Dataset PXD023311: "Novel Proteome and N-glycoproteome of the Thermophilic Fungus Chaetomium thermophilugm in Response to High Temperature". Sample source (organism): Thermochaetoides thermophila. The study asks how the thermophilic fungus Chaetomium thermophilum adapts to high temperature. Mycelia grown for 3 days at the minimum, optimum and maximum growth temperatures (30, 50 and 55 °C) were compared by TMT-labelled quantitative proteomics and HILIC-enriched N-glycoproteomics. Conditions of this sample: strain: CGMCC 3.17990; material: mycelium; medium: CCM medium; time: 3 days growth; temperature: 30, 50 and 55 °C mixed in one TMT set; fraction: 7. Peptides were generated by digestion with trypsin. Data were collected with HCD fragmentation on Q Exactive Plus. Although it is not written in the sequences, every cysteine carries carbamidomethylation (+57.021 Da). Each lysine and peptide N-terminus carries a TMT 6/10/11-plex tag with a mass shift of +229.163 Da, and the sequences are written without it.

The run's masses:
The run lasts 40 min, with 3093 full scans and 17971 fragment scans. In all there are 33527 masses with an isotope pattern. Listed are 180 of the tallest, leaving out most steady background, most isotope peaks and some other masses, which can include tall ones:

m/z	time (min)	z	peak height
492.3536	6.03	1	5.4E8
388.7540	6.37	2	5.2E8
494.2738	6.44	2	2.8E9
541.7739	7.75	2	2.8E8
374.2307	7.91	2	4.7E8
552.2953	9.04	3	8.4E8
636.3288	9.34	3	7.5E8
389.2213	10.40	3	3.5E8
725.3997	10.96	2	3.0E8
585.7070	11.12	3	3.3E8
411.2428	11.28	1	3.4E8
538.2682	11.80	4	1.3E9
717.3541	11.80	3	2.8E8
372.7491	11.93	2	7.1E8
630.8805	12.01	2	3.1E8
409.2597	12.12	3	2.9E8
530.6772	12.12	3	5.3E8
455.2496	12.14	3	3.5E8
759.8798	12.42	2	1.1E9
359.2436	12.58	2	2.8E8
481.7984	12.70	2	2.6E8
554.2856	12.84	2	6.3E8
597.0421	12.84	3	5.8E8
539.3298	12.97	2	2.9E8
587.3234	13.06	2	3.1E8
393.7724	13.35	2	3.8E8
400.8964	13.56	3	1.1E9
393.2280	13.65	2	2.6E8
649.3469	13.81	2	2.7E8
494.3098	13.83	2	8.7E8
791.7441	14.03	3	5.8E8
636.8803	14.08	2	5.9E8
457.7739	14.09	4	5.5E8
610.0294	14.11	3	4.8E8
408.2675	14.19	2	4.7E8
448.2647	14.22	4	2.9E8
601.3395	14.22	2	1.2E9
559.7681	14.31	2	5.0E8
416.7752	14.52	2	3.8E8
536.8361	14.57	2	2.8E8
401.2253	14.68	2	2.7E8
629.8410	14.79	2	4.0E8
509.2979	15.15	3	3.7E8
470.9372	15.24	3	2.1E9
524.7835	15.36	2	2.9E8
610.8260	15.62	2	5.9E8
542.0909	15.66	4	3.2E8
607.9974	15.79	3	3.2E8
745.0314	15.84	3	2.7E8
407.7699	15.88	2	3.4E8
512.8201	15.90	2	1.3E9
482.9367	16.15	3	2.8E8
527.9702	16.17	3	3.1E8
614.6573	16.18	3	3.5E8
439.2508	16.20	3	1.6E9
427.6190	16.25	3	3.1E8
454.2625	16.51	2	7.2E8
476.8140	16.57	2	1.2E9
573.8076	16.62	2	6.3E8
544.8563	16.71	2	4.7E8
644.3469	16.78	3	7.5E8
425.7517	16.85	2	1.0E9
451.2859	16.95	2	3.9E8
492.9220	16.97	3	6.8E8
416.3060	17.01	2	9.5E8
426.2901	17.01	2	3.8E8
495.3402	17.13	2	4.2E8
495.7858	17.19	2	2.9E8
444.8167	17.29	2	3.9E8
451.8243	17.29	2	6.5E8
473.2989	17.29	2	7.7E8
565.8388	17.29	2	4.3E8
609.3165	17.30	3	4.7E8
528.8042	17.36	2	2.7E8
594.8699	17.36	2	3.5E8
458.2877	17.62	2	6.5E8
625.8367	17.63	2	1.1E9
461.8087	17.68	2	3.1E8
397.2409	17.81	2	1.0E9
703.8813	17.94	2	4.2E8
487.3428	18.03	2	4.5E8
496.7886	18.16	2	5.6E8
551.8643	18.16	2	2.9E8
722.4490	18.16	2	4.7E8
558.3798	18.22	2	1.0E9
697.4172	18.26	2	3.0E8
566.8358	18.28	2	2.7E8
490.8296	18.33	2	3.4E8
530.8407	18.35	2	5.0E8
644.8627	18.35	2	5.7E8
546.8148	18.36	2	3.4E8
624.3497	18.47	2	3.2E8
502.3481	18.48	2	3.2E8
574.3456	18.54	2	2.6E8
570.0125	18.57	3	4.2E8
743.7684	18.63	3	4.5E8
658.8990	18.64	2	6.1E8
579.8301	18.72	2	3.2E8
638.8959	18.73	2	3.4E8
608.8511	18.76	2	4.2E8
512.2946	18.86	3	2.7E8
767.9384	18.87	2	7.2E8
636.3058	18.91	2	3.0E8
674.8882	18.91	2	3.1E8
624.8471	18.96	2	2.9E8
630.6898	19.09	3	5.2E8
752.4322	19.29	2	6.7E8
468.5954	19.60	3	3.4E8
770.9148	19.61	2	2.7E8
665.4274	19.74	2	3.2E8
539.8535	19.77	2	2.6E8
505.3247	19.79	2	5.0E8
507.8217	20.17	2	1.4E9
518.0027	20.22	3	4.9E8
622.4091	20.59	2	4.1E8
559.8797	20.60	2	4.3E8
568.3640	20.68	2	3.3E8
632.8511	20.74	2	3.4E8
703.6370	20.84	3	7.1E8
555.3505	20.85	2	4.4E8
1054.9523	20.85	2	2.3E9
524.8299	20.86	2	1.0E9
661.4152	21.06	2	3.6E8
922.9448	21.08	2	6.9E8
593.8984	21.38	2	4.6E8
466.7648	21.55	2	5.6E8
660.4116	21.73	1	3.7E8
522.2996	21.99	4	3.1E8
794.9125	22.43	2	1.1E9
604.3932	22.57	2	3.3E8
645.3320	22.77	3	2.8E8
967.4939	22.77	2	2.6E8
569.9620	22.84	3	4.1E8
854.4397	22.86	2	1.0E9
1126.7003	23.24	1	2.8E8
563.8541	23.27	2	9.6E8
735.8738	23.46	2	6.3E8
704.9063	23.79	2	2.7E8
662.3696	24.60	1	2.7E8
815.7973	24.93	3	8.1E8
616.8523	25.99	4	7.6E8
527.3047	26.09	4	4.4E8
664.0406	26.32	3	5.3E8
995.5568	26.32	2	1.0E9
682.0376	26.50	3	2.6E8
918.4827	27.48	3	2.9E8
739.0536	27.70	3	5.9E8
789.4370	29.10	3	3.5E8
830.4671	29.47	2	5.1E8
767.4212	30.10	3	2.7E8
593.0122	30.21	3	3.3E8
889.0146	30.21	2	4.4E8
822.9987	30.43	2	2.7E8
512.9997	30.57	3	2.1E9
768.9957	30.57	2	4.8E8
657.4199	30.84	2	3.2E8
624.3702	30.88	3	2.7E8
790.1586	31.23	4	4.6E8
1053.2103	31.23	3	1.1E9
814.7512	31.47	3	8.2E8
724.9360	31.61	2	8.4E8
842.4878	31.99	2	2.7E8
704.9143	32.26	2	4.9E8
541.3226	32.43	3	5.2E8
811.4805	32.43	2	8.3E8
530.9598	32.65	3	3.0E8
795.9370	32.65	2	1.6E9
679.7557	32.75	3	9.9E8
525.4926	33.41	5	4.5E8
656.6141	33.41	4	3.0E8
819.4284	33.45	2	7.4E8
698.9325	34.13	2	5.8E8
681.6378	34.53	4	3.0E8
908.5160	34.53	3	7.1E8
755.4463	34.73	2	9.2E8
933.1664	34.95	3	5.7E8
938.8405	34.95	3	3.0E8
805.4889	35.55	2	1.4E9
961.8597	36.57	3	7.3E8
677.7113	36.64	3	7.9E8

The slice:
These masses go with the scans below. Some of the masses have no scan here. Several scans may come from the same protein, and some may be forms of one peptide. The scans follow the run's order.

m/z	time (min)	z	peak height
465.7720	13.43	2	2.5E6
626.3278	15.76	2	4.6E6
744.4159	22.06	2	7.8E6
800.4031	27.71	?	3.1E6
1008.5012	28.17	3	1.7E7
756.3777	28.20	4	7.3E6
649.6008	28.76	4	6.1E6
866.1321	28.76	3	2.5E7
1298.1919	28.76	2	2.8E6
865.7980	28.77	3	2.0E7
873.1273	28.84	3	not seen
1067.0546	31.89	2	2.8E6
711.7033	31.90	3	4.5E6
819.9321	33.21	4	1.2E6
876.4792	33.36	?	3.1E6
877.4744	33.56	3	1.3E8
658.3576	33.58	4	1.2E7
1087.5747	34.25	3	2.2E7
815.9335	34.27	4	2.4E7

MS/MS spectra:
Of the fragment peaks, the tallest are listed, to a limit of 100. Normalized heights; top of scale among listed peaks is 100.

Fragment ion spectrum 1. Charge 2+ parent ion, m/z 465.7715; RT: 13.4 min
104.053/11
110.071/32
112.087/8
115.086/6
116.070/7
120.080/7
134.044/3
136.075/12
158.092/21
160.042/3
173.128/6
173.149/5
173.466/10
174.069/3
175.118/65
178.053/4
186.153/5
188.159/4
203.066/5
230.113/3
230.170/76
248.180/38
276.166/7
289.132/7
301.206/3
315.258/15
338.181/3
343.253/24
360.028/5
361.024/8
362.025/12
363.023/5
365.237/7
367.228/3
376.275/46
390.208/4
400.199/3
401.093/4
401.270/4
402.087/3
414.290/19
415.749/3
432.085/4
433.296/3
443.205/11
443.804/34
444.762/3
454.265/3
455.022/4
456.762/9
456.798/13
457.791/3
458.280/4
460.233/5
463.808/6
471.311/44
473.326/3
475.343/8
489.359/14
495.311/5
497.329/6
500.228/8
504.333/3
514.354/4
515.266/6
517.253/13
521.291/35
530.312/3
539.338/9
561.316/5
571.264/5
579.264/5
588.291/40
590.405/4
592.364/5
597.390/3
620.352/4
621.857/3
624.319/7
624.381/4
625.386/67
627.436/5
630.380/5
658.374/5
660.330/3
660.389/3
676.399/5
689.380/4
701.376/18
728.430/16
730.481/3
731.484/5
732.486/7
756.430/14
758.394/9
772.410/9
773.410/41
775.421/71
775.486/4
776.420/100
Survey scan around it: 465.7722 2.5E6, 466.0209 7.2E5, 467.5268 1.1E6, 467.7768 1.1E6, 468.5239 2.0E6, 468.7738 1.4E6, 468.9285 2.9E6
Matched peaks: {"imm(M)": 104.053, "imm(R-NH3)": 112.087, "y1-NH3": 158.092, "y1": 175.118, "tag ion": 230.170, "y2-NH3": 289.132, "a1": 315.258, "b1": 343.253, "b2": 414.290, "y4-NH3": 443.205, "parent-H2O^2": 456.762, "y4": 460.233, "b3": 471.311, "y5-NH3": 500.228, "y5": 517.253, "y6-NH3": 571.264, "y6": 588.291, "a5": 597.390, "b5": 625.386, "a6": 728.430, "b6": 756.430}
Proposed peptides: {"LAGPGMR": "99%"}
From: Putative pyridoxal phosphate binding protein (CTHT_0039310, G0S3Y4, Chaetomium thermophilum)

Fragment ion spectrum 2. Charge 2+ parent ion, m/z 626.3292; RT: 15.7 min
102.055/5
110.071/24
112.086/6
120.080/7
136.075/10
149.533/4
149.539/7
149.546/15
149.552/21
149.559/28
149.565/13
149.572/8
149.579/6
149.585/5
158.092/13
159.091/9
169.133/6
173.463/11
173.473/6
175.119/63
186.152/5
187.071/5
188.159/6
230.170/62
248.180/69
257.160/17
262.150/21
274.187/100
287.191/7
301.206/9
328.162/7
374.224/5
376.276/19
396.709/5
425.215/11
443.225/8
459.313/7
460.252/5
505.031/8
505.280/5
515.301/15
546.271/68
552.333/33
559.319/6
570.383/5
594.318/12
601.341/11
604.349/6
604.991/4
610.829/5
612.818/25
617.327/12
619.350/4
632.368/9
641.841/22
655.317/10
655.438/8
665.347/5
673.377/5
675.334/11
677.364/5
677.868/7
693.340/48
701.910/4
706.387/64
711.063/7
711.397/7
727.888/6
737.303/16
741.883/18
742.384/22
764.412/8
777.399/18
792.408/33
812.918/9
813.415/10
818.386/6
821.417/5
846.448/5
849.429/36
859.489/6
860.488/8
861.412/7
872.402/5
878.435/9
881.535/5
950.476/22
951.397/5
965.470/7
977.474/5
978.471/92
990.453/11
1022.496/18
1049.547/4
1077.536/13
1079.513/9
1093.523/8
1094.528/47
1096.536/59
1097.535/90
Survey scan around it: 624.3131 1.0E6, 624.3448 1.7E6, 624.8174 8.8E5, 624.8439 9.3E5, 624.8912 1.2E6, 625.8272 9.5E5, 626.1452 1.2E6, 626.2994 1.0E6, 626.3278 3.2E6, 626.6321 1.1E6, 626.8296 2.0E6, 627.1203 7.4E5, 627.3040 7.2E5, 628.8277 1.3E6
Matched peaks: {"imm(E)": 102.055, "imm(R-NH3)": 112.086, "imm(F)": 120.080, "y1-NH3": 158.092, "y1": 175.119, "tag ion": 230.170, "y2-NH3": 257.160, "y2": 274.187, "b1": 287.191, "b2": 374.224, "y4-NH3": 443.225, "y4": 460.252, "b4": 546.271, "y5": 559.319, "parent-H2O^2": 617.327, "a5": 665.347, "b5-H2O": 675.334, "b5": 693.340, "y6": 706.387, "a6": 764.412, "b6": 792.408, "y7": 821.417, "b7": 849.429, "y8-NH3": 861.412, "y8": 878.435, "a8": 950.476, "y9": 965.470, "b8": 978.471, "a9": 1049.547, "b9": 1077.536}
Proposed peptides: {"GSGDFVGEVR": "99%"}
From: Putative pyridoxal phosphate binding protein (CTHT_0039310, G0S3Y4, Chaetomium thermophilum)

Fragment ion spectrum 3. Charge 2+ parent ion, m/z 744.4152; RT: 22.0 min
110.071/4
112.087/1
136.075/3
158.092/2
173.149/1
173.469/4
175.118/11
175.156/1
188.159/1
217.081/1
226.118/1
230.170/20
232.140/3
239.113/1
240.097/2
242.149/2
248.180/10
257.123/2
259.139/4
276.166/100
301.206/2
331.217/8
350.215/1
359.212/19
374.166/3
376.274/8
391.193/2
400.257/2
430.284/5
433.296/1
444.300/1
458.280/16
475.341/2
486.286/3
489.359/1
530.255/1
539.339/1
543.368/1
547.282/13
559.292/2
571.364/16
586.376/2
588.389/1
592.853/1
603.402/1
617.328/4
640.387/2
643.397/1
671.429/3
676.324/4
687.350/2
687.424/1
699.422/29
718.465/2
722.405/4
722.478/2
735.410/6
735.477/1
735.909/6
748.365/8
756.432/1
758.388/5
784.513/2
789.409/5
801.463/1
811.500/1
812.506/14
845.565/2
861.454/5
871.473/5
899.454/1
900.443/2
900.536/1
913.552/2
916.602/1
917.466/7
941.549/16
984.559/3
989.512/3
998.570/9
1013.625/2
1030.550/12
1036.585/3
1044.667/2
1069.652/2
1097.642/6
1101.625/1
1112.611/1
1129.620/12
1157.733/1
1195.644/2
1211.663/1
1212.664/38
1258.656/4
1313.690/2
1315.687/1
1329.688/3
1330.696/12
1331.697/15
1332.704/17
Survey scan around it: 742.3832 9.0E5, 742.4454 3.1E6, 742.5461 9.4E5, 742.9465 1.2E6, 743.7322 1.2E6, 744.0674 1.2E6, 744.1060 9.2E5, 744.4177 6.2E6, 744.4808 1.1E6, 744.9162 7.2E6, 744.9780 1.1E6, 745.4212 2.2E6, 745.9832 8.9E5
Matched peaks: {"imm(R-NH3)": 112.087, "y1-NH3": 158.092, "y1": 175.118, "int DT": 217.081, "tag ion": 230.170, "int LQ": 242.149, "y2-NH3": 259.139, "y2": 276.166, "a1": 331.217, "b1": 359.212, "y3-NH3": 374.166, "y3": 391.193, "a2": 430.284, "b2": 458.280, "y5-NH3": 530.255, "a3": 543.368, "y5": 547.282, "b3": 571.364, "a4": 671.429, "y6": 676.324, "b4": 699.422, "parent-H2O^2": 735.410, "parent-H2O^2 M+1": 735.909, "a5": 784.513, "y7": 789.409, "b5": 812.506, "y8-H2O": 899.454, "y8-NH3": 900.443, "a6": 913.552, "y8": 917.466, "b6": 941.549, "b7": 998.570, "y9": 1030.550, "b8": 1097.642, "y10": 1129.620, "b9-NH3": 1195.644, "b9": 1212.664}
Proposed peptides: {"EVLQIEGVDTR": "99%"}
From: DNA-directed RNA polymerase subunit (CTHT_0058480, G0SCU7, Chaetomium thermophilum)

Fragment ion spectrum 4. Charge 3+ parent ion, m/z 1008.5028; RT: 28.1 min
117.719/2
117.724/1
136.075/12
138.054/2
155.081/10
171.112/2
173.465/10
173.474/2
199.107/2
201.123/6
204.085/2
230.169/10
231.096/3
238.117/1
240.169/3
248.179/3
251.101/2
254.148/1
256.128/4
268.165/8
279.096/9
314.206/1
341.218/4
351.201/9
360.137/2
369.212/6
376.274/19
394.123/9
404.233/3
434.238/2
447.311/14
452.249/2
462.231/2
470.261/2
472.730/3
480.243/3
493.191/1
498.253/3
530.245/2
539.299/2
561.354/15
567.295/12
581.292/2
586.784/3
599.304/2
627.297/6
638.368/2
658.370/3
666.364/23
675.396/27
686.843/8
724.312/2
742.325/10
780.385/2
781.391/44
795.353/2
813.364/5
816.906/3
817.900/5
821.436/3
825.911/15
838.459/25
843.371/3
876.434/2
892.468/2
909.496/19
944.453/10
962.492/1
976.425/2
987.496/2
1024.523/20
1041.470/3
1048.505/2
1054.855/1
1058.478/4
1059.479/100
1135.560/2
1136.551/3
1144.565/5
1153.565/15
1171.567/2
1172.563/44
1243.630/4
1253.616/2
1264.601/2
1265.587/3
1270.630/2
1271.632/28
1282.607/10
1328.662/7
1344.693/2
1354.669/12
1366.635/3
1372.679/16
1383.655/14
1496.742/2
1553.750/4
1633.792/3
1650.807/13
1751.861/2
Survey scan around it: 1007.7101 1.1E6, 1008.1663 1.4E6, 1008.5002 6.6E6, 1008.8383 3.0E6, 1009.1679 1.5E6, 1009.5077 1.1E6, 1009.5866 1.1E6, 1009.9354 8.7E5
Matched peaks: {"imm(Y)": 136.075, "int PG": 155.081, "int GL": 171.112, "int TP": 199.107, "int VT": 201.123, "tag ion": 230.169, "int TE": 231.096, "int TPG-H2O": 238.117, "int SY": 251.101, "int TPG": 256.128, "int PGL": 268.165, "int DY": 279.096, "int LVT": 314.206, "int TEE": 360.137, "int TPGL": 369.212, "y1": 376.274, "int DYD": 394.123, "b2": 404.233, "y2": 447.311, "int VDYD": 493.191, "int PGLTE": 498.253, "a3": 539.299, "y3": 561.354, "b3": 567.295, "int PGLTEE": 627.297, "a4": 638.368, "y4-NH3": 658.370, "b4": 666.364, "y4": 675.396, "b5": 781.391, "y13-H2O^2": 816.906, "y5-NH3": 821.436, "y13^2": 825.911, "y5": 838.459, "y14^2": 876.434, "y6-NH3": 892.468, "y6": 909.496, "b6": 944.453, "y7": 1024.523, "b7-H2O": 1041.470, "b7": 1059.479, "y8-H2O": 1135.560, "a8": 1144.565, "y8": 1153.565, "b8": 1172.563, "a9": 1243.630, "b9-H2O": 1253.616, "y9-H2O": 1264.601, "y9-NH3": 1265.587, "b9": 1271.632, "y9": 1282.607, "a10": 1344.693, "b10-H2O": 1354.669, "y10-NH3": 1366.635, "b10": 1372.679, "y10": 1383.655, "y11": 1496.742, "y12": 1553.750, "y13-NH3": 1633.792, "y13": 1650.807, "y14": 1751.861}
Proposed peptides: {"SSYVDYDLVTPGLTEEDAYNNAK at M+1": "99%"}
From: Fimbrin (CTHT_0045270, G0S9B9, Chaetomium thermophilum)

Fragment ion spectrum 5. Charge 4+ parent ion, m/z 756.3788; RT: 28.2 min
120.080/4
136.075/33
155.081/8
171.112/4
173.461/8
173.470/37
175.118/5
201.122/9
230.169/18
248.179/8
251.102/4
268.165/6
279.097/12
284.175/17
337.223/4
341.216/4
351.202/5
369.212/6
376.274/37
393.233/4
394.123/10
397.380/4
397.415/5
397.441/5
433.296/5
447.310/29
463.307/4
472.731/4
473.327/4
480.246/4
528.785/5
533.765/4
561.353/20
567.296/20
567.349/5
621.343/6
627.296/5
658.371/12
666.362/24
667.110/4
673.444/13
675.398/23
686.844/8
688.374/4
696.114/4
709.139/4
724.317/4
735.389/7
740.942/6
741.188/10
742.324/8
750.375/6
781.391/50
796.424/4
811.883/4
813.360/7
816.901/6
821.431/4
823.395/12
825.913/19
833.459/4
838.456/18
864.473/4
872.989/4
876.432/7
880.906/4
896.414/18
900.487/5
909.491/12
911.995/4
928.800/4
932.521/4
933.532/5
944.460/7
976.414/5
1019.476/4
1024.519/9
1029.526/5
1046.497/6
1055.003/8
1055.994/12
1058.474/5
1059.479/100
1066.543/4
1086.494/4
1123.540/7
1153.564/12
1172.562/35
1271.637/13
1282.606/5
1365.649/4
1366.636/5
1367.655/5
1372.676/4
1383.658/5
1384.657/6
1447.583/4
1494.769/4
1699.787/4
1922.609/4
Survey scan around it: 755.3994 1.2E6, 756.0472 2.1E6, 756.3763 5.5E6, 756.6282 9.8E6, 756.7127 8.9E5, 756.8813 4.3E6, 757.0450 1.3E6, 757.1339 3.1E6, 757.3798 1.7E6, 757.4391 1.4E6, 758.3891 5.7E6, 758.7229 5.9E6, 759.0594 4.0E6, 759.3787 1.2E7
Matched peaks: {"imm(Y)": 136.075, "int PG": 155.081, "int GL": 171.112, "int VT": 201.122, "tag ion": 230.169, "int SY": 251.102, "int PGL": 268.165, "int DY": 279.097, "int TPGL": 369.212, "y1": 376.274, "int DYD": 394.123, "y2": 447.310, "y3": 561.353, "b3": 567.296, "int PGLTEE": 627.296, "y4-NH3": 658.371, "b4": 666.362, "y4": 675.398, "b5": 781.391, "y13-H2O^2": 816.901, "y5-NH3": 821.431, "y13^2": 825.913, "y5": 838.456, "y14^2": 876.432, "y6": 909.491, "b6": 944.460, "y7": 1024.519, "b7": 1059.479, "y8": 1153.564, "b8": 1172.562, "b9": 1271.637, "y9": 1282.606, "y10-H2O": 1365.649, "y10-NH3": 1366.636, "b10": 1372.676, "y10": 1383.658, "y10 M+1": 1384.657}
Proposed peptides: {"SSYVDYDLVTPGLTEEDAYNNAK": "99%"}
From: Fimbrin (CTHT_0045270, G0S9B9, Chaetomium thermophilum)

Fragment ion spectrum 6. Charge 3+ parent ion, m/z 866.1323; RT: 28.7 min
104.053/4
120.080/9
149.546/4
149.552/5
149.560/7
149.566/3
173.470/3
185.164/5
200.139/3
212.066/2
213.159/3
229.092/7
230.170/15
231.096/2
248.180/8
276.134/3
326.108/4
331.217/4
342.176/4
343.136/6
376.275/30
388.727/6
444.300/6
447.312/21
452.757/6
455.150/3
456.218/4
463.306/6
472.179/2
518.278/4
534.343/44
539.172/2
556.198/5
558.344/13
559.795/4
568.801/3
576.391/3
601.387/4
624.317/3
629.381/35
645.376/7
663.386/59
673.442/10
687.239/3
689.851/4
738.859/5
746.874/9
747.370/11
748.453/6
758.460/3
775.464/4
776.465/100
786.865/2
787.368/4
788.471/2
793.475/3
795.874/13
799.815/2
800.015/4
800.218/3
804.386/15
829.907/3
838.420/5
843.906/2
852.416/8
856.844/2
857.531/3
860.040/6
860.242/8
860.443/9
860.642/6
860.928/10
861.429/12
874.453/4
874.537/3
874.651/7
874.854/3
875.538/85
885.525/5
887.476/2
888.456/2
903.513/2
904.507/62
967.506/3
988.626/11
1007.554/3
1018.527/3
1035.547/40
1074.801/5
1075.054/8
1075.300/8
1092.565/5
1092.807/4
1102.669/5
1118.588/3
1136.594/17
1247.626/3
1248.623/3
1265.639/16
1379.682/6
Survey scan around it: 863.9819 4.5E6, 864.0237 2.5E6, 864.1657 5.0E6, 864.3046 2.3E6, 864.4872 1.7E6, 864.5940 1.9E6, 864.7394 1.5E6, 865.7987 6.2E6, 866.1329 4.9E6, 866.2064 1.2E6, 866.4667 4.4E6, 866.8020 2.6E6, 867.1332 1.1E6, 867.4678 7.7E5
Matched peaks: {"imm(M)": 104.053, "imm(F)": 120.080, "int IV-CO": 185.164, "int IV": 213.159, "int NN": 229.092, "tag ion": 230.170, "int TE": 231.096, "int FQ": 276.134, "b1": 331.217, "int NNI": 342.176, "int NNN": 343.136, "y1": 376.275, "b2": 444.300, "y2": 447.312, "int NNNI": 456.218, "int ENNN": 472.179, "y3": 534.343, "b3": 558.344, "a4": 601.387, "b4": 629.381, "y4-H2O": 645.376, "y4": 663.386, "y5-H2O": 758.460, "y6-H2O": 857.531, "y6": 875.538, "b6-NH3": 887.476, "b6": 904.507, "y7": 988.626, "a7": 1007.554, "b7-NH3": 1018.527, "b7": 1035.547, "y8": 1102.669, "b8-H2O": 1118.588, "b8": 1136.594, "b9-H2O": 1247.626, "b9-H2O M+1": 1248.623, "b9": 1265.639, "b10": 1379.682}
Proposed peptides: {"TLNAFQMTENNNIVIESAK at M+1": "99%"}
From: Fimbrin (CTHT_0045270, G0S9B9, Chaetomium thermophilum)

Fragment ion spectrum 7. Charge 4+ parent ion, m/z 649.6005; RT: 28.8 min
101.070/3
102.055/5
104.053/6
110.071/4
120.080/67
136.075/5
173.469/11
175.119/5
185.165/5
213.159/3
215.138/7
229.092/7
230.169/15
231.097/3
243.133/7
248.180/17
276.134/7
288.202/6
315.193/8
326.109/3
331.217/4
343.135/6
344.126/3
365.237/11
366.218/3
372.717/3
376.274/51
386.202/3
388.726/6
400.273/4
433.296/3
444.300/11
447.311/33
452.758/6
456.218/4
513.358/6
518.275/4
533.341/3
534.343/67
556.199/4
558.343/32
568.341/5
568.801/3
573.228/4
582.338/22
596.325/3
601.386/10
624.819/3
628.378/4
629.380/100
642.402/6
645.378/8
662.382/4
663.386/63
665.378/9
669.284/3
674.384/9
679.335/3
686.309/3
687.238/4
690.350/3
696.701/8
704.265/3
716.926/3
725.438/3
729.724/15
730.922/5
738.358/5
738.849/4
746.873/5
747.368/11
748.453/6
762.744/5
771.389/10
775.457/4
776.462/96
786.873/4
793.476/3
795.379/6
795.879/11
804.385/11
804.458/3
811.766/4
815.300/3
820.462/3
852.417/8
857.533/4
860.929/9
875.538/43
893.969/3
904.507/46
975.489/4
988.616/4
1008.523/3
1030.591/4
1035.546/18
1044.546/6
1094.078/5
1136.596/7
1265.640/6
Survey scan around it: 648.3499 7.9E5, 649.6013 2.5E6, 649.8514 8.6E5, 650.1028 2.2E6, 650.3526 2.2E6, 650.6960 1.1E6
Matched peaks: {"imm(Q)": 101.070, "imm(E)": 102.055, "imm(M)": 104.053, "imm(F)": 120.080, "int IV-CO": 185.165, "int IV": 213.159, "int IE-CO": 215.138, "int NN": 229.092, "tag ion": 230.169, "int TE": 231.097, "int IE": 243.133, "int FQ": 276.134, "b1": 331.217, "int NNN": 343.135, "y1": 376.274, "b2": 444.300, "y2": 447.311, "int NNNI": 456.218, "y3": 534.343, "b3": 558.343, "a4": 601.386, "b4": 629.380, "y4-H2O": 645.378, "y4": 663.386, "y6-H2O": 857.533, "y6": 875.538, "b6": 904.507, "y15-NH3^2": 975.489, "y7": 988.616, "b7": 1035.546, "b8": 1136.596, "b9": 1265.640}
Proposed peptides: {"TLNAFQMTENNNIVIESAK": "99%"}
From: Fimbrin (CTHT_0045270, G0S9B9, Chaetomium thermophilum)

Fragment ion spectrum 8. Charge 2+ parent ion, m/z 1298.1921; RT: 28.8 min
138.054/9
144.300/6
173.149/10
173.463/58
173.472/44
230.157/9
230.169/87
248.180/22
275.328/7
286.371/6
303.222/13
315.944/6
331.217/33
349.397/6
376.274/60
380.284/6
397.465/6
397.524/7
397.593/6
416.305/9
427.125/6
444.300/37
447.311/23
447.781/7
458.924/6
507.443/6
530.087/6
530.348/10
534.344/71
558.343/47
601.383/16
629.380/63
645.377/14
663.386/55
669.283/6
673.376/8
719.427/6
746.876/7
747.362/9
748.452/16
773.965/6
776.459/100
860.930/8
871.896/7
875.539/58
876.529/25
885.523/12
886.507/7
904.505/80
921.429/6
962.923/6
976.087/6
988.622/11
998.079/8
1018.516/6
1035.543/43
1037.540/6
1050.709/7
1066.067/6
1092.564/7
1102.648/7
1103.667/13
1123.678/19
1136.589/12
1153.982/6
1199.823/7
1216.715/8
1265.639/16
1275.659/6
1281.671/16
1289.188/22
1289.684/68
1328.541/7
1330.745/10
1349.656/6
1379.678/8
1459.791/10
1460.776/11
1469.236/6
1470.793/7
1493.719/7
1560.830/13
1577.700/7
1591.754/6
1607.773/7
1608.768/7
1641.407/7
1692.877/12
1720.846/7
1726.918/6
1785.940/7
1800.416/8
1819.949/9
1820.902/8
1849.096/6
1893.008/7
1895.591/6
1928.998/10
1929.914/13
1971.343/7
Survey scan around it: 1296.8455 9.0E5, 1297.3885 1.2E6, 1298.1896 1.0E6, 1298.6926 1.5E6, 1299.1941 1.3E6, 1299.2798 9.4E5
The same neutral mass as scan 7, in a different charge state and at about the same time. The peaks in common include that scan's b8, b9, y1, y2, y3, y4, y6 and y7.
Matched peaks: {"tag ion": 230.169, "a1": 303.222, "b1": 331.217, "y1": 376.274, "a2": 416.305, "b2": 444.300, "y2": 447.311, "a3": 530.348, "y3": 534.344, "b3": 558.343, "a4": 601.383, "b4": 629.380, "y4-H2O": 645.377, "y4": 663.386, "y6": 875.539, "b6": 904.505, "y7": 988.622, "b7-NH3": 1018.516, "b7": 1035.543, "b8": 1136.589, "y9": 1216.715, "b9": 1265.639, "parent-H2O^2": 1289.188, "parent-NH3^2": 1289.684, "y10": 1330.745, "b10": 1379.678, "y11": 1459.791, "b11": 1493.719, "y12": 1560.830, "b12": 1607.773, "b12 M+1": 1608.768, "b13": 1720.846}
Proposed peptides: {"TLNAFQMTENNNIVIESAK": "99%"}
From: Fimbrin (CTHT_0045270, G0S9B9, Chaetomium thermophilum)

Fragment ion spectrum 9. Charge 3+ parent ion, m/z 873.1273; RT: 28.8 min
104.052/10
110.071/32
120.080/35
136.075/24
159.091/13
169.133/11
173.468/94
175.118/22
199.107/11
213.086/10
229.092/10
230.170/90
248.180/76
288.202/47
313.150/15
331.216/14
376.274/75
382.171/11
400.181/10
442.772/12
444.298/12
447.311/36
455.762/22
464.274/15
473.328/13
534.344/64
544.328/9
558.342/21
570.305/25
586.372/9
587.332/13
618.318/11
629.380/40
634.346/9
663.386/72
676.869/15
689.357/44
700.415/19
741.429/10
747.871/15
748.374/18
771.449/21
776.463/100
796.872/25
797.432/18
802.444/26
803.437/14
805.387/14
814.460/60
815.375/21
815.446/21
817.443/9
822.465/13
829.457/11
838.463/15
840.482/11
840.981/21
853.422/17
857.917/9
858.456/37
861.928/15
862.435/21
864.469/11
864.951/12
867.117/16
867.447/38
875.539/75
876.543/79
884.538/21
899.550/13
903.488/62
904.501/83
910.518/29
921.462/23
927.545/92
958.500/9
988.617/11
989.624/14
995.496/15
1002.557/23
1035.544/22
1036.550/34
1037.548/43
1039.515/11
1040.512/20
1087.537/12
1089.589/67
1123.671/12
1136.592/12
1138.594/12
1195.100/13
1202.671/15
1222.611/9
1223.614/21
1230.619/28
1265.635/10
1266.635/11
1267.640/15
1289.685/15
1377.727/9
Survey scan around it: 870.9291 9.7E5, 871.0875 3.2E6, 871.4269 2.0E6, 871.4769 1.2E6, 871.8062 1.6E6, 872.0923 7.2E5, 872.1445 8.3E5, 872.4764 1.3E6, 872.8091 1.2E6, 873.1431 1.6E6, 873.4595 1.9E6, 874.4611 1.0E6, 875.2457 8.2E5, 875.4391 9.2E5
Matched peaks: no ion series assigned
Proposed peptides: unidentified

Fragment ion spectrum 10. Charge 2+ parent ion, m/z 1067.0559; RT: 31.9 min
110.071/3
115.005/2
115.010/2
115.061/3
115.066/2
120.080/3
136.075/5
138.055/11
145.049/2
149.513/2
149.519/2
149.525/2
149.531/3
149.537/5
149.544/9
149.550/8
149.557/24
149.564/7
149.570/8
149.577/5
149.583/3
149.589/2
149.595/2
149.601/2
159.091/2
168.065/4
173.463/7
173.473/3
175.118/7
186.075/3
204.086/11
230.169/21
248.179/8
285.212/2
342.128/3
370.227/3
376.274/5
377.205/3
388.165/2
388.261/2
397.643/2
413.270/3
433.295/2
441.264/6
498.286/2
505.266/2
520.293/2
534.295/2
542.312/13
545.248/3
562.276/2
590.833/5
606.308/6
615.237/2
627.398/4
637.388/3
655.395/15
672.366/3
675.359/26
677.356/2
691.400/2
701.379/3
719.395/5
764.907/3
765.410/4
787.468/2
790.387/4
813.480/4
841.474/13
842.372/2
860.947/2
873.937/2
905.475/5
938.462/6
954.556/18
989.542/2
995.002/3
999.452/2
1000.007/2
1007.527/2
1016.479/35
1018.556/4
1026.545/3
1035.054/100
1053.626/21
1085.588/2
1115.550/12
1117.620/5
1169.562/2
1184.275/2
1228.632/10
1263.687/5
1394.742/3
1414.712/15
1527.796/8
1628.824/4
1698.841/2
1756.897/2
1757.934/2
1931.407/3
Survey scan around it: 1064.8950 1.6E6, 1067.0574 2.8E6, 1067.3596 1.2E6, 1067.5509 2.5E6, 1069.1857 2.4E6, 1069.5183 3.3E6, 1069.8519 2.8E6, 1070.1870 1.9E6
Matched peaks: {"imm(W)": 159.091, "y1": 175.118, "tag ion": 230.169, "int PED": 342.128, "b2-CH4SO": 370.227, "b1": 377.205, "int CQV": 388.165, "b3-CH4SO": 441.264, "b3": 505.266, "b4-CH4SO": 542.312, "y4-NH3": 545.248, "y4": 562.276, "b4": 606.308, "b5-CH4SO": 655.395, "y5": 675.359, "a5": 691.400, "b5-H2O": 701.379, "b5": 719.395, "y6": 790.387, "b6-CH4SO": 841.474, "b6": 905.475, "b7-CH4SO": 954.556, "y8-NH3": 999.452, "y8": 1016.479, "b7": 1018.556, "parent-CH4SO^2": 1035.054, "b8-CH4SO": 1053.626, "y9": 1115.550, "b8": 1117.620, "y10": 1228.632, "b11-CH4SO": 1394.742, "y11": 1414.712, "y12": 1527.796, "y15": 1756.897}
Proposed peptides: {"M(ox)GATIWLVPEDICQVR": "99%"}
From: Fimbrin (CTHT_0045270, G0S9B9, Chaetomium thermophilum)

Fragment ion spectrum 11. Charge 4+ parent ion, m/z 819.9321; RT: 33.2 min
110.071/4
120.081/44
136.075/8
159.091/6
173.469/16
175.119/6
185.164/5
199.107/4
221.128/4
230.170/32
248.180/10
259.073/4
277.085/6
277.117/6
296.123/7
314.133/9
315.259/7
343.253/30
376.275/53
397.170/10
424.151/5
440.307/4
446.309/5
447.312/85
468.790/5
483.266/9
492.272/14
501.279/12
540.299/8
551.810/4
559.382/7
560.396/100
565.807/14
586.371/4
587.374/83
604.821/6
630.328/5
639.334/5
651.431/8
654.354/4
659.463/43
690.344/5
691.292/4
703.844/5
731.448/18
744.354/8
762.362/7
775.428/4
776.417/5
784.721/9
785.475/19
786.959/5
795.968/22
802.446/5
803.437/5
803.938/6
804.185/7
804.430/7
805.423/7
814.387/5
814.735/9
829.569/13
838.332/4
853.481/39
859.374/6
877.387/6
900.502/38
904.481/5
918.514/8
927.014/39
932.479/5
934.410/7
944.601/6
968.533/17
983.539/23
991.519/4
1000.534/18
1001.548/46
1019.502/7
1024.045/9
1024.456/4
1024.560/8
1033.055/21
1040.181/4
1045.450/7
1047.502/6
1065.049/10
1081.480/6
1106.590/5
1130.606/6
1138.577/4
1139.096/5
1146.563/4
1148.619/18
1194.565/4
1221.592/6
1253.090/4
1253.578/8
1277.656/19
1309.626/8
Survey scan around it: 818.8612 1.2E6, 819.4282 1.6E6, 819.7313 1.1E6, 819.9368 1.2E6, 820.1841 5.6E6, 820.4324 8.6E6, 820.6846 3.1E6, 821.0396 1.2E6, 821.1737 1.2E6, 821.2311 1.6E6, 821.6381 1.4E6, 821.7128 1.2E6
Matched peaks: {"imm(F)": 120.081, "int PT": 199.107, "tag ion": 230.170, "int EM(ox)-H2O": 259.073, "int EM(ox)": 277.085, "int FE": 277.117, "int PTD-H2O": 296.123, "int PTD": 314.133, "a1": 315.259, "b1": 343.253, "y1": 376.275, "int FEM(ox)": 424.151, "b2": 440.307, "y2": 447.312, "a3": 559.382, "y3": 560.396, "b3": 587.374, "y8^2": 651.431, "y4": 659.463, "int CKDG": 690.344, "int PTDTFE": 691.292, "y9^2": 731.448, "int DECK": 762.362, "b5": 785.475, "y10-H2O^2": 786.959, "y10^2": 795.968, "parent-CH4SO^4": 803.938, "parent-CH4SO^4 M+1": 804.185, "parent-CH4SO^4 M+2": 804.430, "y6": 829.569, "y11^2": 853.481, "b6": 900.502, "y12^2": 927.014, "y7": 944.601, "y13-CH4SO^2": 968.533, "b7-H2O": 983.539, "y13-H2O^2": 991.519, "y13^2": 1000.534, "b7": 1001.548, "y14-CH4SO^2": 1033.055, "y14^2": 1065.049, "y15-CH4SO^2": 1106.590, "b8-H2O": 1130.606, "y15^2": 1138.577, "b8": 1148.619, "b17^2": 1253.090, "b9": 1277.656, "b18^2": 1309.626}
Proposed peptides: {"LPFPTDTFEM(ox)FDECKDGLVLAK": "99%"}
From: Fimbrin (CTHT_0045270, G0S9B9, Chaetomium thermophilum)

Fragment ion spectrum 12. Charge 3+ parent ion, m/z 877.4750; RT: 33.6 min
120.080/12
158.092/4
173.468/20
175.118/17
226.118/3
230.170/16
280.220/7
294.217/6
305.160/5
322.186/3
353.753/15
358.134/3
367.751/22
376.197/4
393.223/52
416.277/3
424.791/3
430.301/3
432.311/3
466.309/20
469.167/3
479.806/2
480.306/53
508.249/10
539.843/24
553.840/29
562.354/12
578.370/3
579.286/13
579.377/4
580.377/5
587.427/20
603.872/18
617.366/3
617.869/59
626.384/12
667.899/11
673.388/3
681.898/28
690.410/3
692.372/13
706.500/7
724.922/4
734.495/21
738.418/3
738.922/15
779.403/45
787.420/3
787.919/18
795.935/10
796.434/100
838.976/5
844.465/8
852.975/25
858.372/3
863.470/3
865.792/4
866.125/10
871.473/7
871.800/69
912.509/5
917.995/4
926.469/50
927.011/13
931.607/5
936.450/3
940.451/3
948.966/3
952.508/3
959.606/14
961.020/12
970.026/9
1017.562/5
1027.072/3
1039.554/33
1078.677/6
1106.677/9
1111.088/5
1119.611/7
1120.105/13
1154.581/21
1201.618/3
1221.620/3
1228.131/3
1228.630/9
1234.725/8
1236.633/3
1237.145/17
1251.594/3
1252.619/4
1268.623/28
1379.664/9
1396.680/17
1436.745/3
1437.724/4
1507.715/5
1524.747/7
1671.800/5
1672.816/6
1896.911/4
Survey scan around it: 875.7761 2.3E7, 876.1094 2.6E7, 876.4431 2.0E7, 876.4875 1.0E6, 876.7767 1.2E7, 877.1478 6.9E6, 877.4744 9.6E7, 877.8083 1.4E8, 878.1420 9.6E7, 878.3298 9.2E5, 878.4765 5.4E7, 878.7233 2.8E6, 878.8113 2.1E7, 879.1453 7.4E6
Matched peaks: {"imm(F)": 120.080, "y1-NH3": 158.092, "y1": 175.118, "int PQ": 226.118, "tag ion": 230.170, "b1^2": 294.217, "y2-NH3": 305.160, "y2": 322.186, "int QND": 358.134, "b2^2": 367.751, "y3-NH3": 376.197, "y3": 393.223, "b3^2": 416.277, "b4^2": 480.306, "y4": 508.249, "b5^2": 553.840, "y5": 579.286, "b1": 587.427, "b6^2": 617.869, "b7-NH3^2": 673.388, "b7^2": 681.898, "y6": 692.372, "a2": 706.500, "b2": 734.495, "b8^2": 738.922, "y7": 779.403, "b9-NH3^2": 787.919, "b9^2": 796.434, "b10-NH3^2": 844.465, "b10^2": 852.975, "parent-H2O^3": 871.473, "parent-NH3^3": 871.800, "b11-NH3^2": 917.995, "y8": 926.469, "a4": 931.607, "y16-NH3^2": 940.451, "y16^2": 948.966, "b4": 959.606, "b12-H2O^2": 961.020, "b12^2": 970.026, "b13-H2O^2": 1017.562, "y9": 1039.554, "a5": 1078.677, "b5": 1106.677, "b15-NH3^2": 1111.088, "y10": 1154.581, "b6": 1234.725, "y11-NH3": 1251.594, "y11": 1268.623, "y12-NH3": 1379.664, "y12": 1396.680, "y13-NH3": 1507.715, "y13": 1524.747, "y14": 1671.800, "y14 M+1": 1672.816, "y16": 1896.911}
Proposed peptides: {"KFPQFQQNDLFSLADAFR": "99%"}
From: Fimbrin (CTHT_0045270, G0S9B9, Chaetomium thermophilum)

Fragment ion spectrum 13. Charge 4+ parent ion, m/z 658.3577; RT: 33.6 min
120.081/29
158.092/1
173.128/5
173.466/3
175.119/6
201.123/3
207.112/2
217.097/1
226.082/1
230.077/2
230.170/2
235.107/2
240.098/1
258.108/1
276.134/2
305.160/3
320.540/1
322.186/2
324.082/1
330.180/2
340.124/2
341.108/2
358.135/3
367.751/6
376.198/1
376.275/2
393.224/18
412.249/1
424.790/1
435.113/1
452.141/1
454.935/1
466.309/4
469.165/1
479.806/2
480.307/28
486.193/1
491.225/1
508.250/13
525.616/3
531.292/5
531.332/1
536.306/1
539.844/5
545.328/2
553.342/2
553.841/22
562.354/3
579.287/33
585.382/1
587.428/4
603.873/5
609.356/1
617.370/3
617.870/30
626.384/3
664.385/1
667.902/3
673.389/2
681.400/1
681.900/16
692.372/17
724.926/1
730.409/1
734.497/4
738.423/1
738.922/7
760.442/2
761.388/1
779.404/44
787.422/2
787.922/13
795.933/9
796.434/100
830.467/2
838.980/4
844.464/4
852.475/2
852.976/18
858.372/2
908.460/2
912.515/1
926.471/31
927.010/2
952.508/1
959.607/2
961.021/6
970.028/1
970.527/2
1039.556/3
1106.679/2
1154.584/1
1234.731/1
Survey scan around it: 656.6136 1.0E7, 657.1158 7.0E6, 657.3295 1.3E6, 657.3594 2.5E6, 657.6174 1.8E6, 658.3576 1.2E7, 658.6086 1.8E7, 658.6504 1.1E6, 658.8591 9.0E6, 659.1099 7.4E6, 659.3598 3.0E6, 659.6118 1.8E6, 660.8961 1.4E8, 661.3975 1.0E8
Same neutral mass as scan 12, at another charge and at about the same time. The peaks in common include that scan's y3, y4, y5, y6, y7, y8, y9 and y10.
Matched peaks: {"imm(F)": 120.081, "y1-NH3": 158.092, "int SL-CO": 173.128, "y1": 175.119, "int SL": 201.123, "int FS-CO": 207.112, "int FS-H2O": 217.097, "int ND": 230.077, "tag ion": 230.170, "int FS": 235.107, "int ADA": 258.108, "int QF": 276.134, "y2-NH3": 305.160, "y2": 322.186, "int QND": 358.135, "b2^2": 367.751, "y3-NH3": 376.198, "y3": 393.224, "b4^2": 480.307, "int QQND": 486.193, "y4-NH3": 491.225, "y4": 508.250, "b5-NH3^2": 545.328, "b5^2": 553.841, "y5": 579.287, "b1": 587.428, "b6-NH3^2": 609.356, "b6^2": 617.870, "b7-NH3^2": 673.389, "b7^2": 681.900, "y6": 692.372, "b8-NH3^2": 730.409, "b2": 734.497, "b8^2": 738.922, "y7-H2O": 761.388, "y7": 779.404, "b9-H2O^2": 787.422, "b9-NH3^2": 787.922, "b9^2": 796.434, "b10-NH3^2": 844.464, "b10^2": 852.976, "y8-H2O": 908.460, "y8": 926.471, "b4": 959.607, "b12-H2O^2": 961.021, "b12^2": 970.028, "b12^2 M+1": 970.527, "y9": 1039.556, "b5": 1106.679, "y10": 1154.584, "b6": 1234.731}
Proposed peptides: {"KFPQFQQNDLFSLADAFR": "99%"}
From: Fimbrin (CTHT_0045270, G0S9B9, Chaetomium thermophilum)

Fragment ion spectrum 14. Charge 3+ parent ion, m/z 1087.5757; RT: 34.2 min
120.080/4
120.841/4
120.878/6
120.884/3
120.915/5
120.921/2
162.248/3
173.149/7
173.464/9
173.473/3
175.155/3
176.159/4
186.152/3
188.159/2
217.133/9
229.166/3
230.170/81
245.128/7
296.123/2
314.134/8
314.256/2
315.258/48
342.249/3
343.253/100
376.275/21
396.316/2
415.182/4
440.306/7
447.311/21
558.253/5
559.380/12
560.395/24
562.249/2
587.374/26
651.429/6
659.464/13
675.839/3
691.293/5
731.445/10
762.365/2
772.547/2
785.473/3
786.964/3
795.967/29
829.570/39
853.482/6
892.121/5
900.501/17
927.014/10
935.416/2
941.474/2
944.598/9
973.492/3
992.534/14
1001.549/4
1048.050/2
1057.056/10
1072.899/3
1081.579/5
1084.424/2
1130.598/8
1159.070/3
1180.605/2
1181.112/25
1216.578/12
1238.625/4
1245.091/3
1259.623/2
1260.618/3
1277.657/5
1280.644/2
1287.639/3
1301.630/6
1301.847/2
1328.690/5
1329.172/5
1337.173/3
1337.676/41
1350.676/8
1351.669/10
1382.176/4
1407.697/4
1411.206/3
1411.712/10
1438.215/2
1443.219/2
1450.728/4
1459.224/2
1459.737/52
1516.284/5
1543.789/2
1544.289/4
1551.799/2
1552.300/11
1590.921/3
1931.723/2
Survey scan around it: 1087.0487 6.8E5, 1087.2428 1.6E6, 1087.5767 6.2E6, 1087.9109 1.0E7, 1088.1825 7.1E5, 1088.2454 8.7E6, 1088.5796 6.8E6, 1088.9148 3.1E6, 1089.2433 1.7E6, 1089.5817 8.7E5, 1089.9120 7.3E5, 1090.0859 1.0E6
Compared with scan 11, this peptide measures about 15.99 Da lighter. Recurring here: that scan's y4, y6, y7, y8^2, y9^2, y10^2, y11^2 and y12^2. Moved by the same mass, divided by the ion's charge: scan 11's b17^2 to 1245.091, b18^2 to 1301.630, y13^2 to 992.534, y14^2 to 1057.056, y15^2 to 1130.598.
Matched peaks: {"imm(F)": 120.080, "int PF-CO": 217.133, "tag ion": 230.170, "int PF": 245.128, "int PTD-H2O": 296.123, "int PTD": 314.134, "a1": 315.258, "b1": 343.253, "y1": 376.275, "int PTDT": 415.182, "b2": 440.306, "y2": 447.311, "int PFPTD": 558.253, "a3": 559.380, "y3": 560.395, "int PTDTF": 562.249, "b3": 587.374, "y8^2": 651.429, "y4": 659.464, "int PTDTFE": 691.293, "y9^2": 731.445, "int DECK": 762.365, "y5": 772.547, "b5": 785.473, "y10-H2O^2": 786.964, "y10^2": 795.967, "y6": 829.570, "y11^2": 853.482, "y19^3": 892.121, "b6": 900.501, "y12^2": 927.014, "y7": 944.598, "y21^3": 973.492, "y13^2": 992.534, "b7": 1001.549, "y14-H2O^2": 1048.050, "y14^2": 1057.056, "parent-H2O^3": 1081.579, "y15^2": 1130.598, "b15^2": 1159.070, "y16^2": 1181.112, "b16^2": 1216.578, "y17^2": 1238.625, "b17^2": 1245.091, "b9": 1277.657, "y18-NH3^2": 1280.644, "b18^2": 1301.630, "y8": 1301.847, "y19-NH3^2": 1329.172, "y19^2": 1337.676, "b20^2": 1407.697, "y20^2": 1411.206, "y20^2 M+1": 1411.712, "b21^2": 1443.219, "y21-H2O^2": 1450.728, "y21^2": 1459.737, "y10": 1590.921}
Proposed peptides: {"LPFPTDTFEMFDECKDGLVLAK": "99%"}
From: Fimbrin (CTHT_0045270, G0S9B9, Chaetomium thermophilum)

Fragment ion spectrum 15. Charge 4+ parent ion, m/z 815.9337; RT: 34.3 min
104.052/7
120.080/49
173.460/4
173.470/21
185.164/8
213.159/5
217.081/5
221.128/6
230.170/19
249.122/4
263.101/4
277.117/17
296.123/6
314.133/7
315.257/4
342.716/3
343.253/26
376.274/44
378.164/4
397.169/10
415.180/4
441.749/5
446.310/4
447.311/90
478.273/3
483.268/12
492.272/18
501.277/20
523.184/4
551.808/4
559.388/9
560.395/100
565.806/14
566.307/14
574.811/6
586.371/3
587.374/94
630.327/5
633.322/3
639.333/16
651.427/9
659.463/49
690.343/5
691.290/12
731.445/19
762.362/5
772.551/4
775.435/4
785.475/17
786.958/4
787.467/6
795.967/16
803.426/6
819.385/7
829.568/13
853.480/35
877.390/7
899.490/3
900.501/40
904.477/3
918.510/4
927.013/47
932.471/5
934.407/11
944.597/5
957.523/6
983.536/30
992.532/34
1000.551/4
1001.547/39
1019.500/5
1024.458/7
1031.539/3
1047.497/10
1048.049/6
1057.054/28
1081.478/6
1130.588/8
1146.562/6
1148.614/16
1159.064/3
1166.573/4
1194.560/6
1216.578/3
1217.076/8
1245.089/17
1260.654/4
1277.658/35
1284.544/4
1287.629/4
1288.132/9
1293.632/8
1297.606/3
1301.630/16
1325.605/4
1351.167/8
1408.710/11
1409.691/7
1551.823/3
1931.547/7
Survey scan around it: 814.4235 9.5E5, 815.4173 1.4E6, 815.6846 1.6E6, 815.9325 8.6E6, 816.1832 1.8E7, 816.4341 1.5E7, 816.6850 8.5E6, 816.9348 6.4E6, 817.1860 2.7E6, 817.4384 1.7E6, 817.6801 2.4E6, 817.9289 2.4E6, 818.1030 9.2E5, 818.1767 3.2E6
The same neutral mass as scan 14, at another charge and at about the same time. Shared peaks include that scan's y8^2, y9^2, y10^2, y11^2, y12^2, y13^2, y14^2 and y15^2.
Matched peaks: {"imm(M)": 104.052, "imm(F)": 120.080, "int LV-CO": 185.164, "int LV": 213.159, "int TD": 217.081, "int TF-CO": 221.128, "tag ion": 230.170, "int TF": 249.122, "int FD": 263.101, "int FE": 277.117, "int PTD-H2O": 296.123, "int PTD": 314.133, "a1": 315.257, "b1": 343.253, "y1": 376.274, "int TFE": 378.164, "int PTDT": 415.180, "y2": 447.311, "int EMFD": 523.184, "y3": 560.395, "b3": 587.374, "int CKD": 633.322, "y8^2": 651.427, "y4": 659.463, "int CKDG": 690.343, "int PTDTFE": 691.290, "y9^2": 731.445, "int DECK": 762.362, "y5": 772.551, "b5": 785.475, "y10-H2O^2": 786.958, "y10-H2O^2 M+1": 787.467, "y10^2": 795.967, "y6": 829.568, "y11^2": 853.480, "b6": 900.501, "y12^2": 927.013, "y7": 944.597, "b7-H2O": 983.536, "y13^2": 992.532, "b7": 1001.547, "y14-H2O^2": 1048.049, "y14^2": 1057.054, "y15^2": 1130.588, "b8": 1148.614, "b15^2": 1159.064, "b16^2": 1216.578, "b16^2 M+1": 1217.076, "b17^2": 1245.089, "b9": 1277.658, "b18^2": 1301.630, "b19^2": 1351.167, "b10": 1408.710}
Proposed peptides: {"LPFPTDTFEMFDECKDGLVLAK": "99%"}
From: Fimbrin (CTHT_0045270, G0S9B9, Chaetomium thermophilum)

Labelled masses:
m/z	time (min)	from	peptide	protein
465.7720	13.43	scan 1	LAGPGMR	Putative pyridoxal phosphate binding protein (G0S3Y4)
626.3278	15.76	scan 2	GSGDFVGEVR	Putative pyridoxal phosphate binding protein (G0S3Y4)
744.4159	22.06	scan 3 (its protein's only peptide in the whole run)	EVLQIEGVDTR	DNA-directed RNA polymerase subunit (G0SCU7) (rests on one peptide)
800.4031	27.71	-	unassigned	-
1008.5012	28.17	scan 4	SSYVDYDLVTPGLTEEDAYNNAK at M+1	Fimbrin (G0S9B9)
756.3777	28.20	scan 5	SSYVDYDLVTPGLTEEDAYNNAK	Fimbrin (G0S9B9)
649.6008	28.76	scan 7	TLNAFQMTENNNIVIESAK	Fimbrin (G0S9B9)
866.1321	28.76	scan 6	TLNAFQMTENNNIVIESAK at M+1	Fimbrin (G0S9B9)
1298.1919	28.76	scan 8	TLNAFQMTENNNIVIESAK	Fimbrin (G0S9B9)
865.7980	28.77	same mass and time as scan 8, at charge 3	TLNAFQMTENNNIVIESAK	Fimbrin (G0S9B9)
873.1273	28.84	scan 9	unassigned	-
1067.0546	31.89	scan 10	M(ox)GATIWLVPEDICQVR	Fimbrin (G0S9B9)
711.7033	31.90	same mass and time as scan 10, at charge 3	M(ox)GATIWLVPEDICQVR	Fimbrin (G0S9B9)
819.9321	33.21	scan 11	LPFPTDTFEM(ox)FDECKDGLVLAK	Fimbrin (G0S9B9)
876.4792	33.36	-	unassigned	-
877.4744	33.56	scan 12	KFPQFQQNDLFSLADAFR	Fimbrin (G0S9B9)
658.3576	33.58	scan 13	KFPQFQQNDLFSLADAFR	Fimbrin (G0S9B9)
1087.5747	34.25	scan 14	LPFPTDTFEMFDECKDGLVLAK	Fimbrin (G0S9B9)
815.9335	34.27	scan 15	LPFPTDTFEMFDECKDGLVLAK	Fimbrin (G0S9B9)

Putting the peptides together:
- Scans 1 and 2: 2 peptides of Putative pyridoxal phosphate binding protein (CTHT_0039310, G0S3Y4, Chaetomium thermophilum). These scans cover residues 192-201 and 313-319 of its 521 residues.
- Scans 4, 5, 6, 7, 8, 10, 11, 12, 13, 14 and 15: 5 peptides of Fimbrin (CTHT_0045270, G0S9B9, Chaetomium thermophilum). These scans cover residues 11-28, 163-184, 208-226, 584-606 and 615-630 of its 651 residues.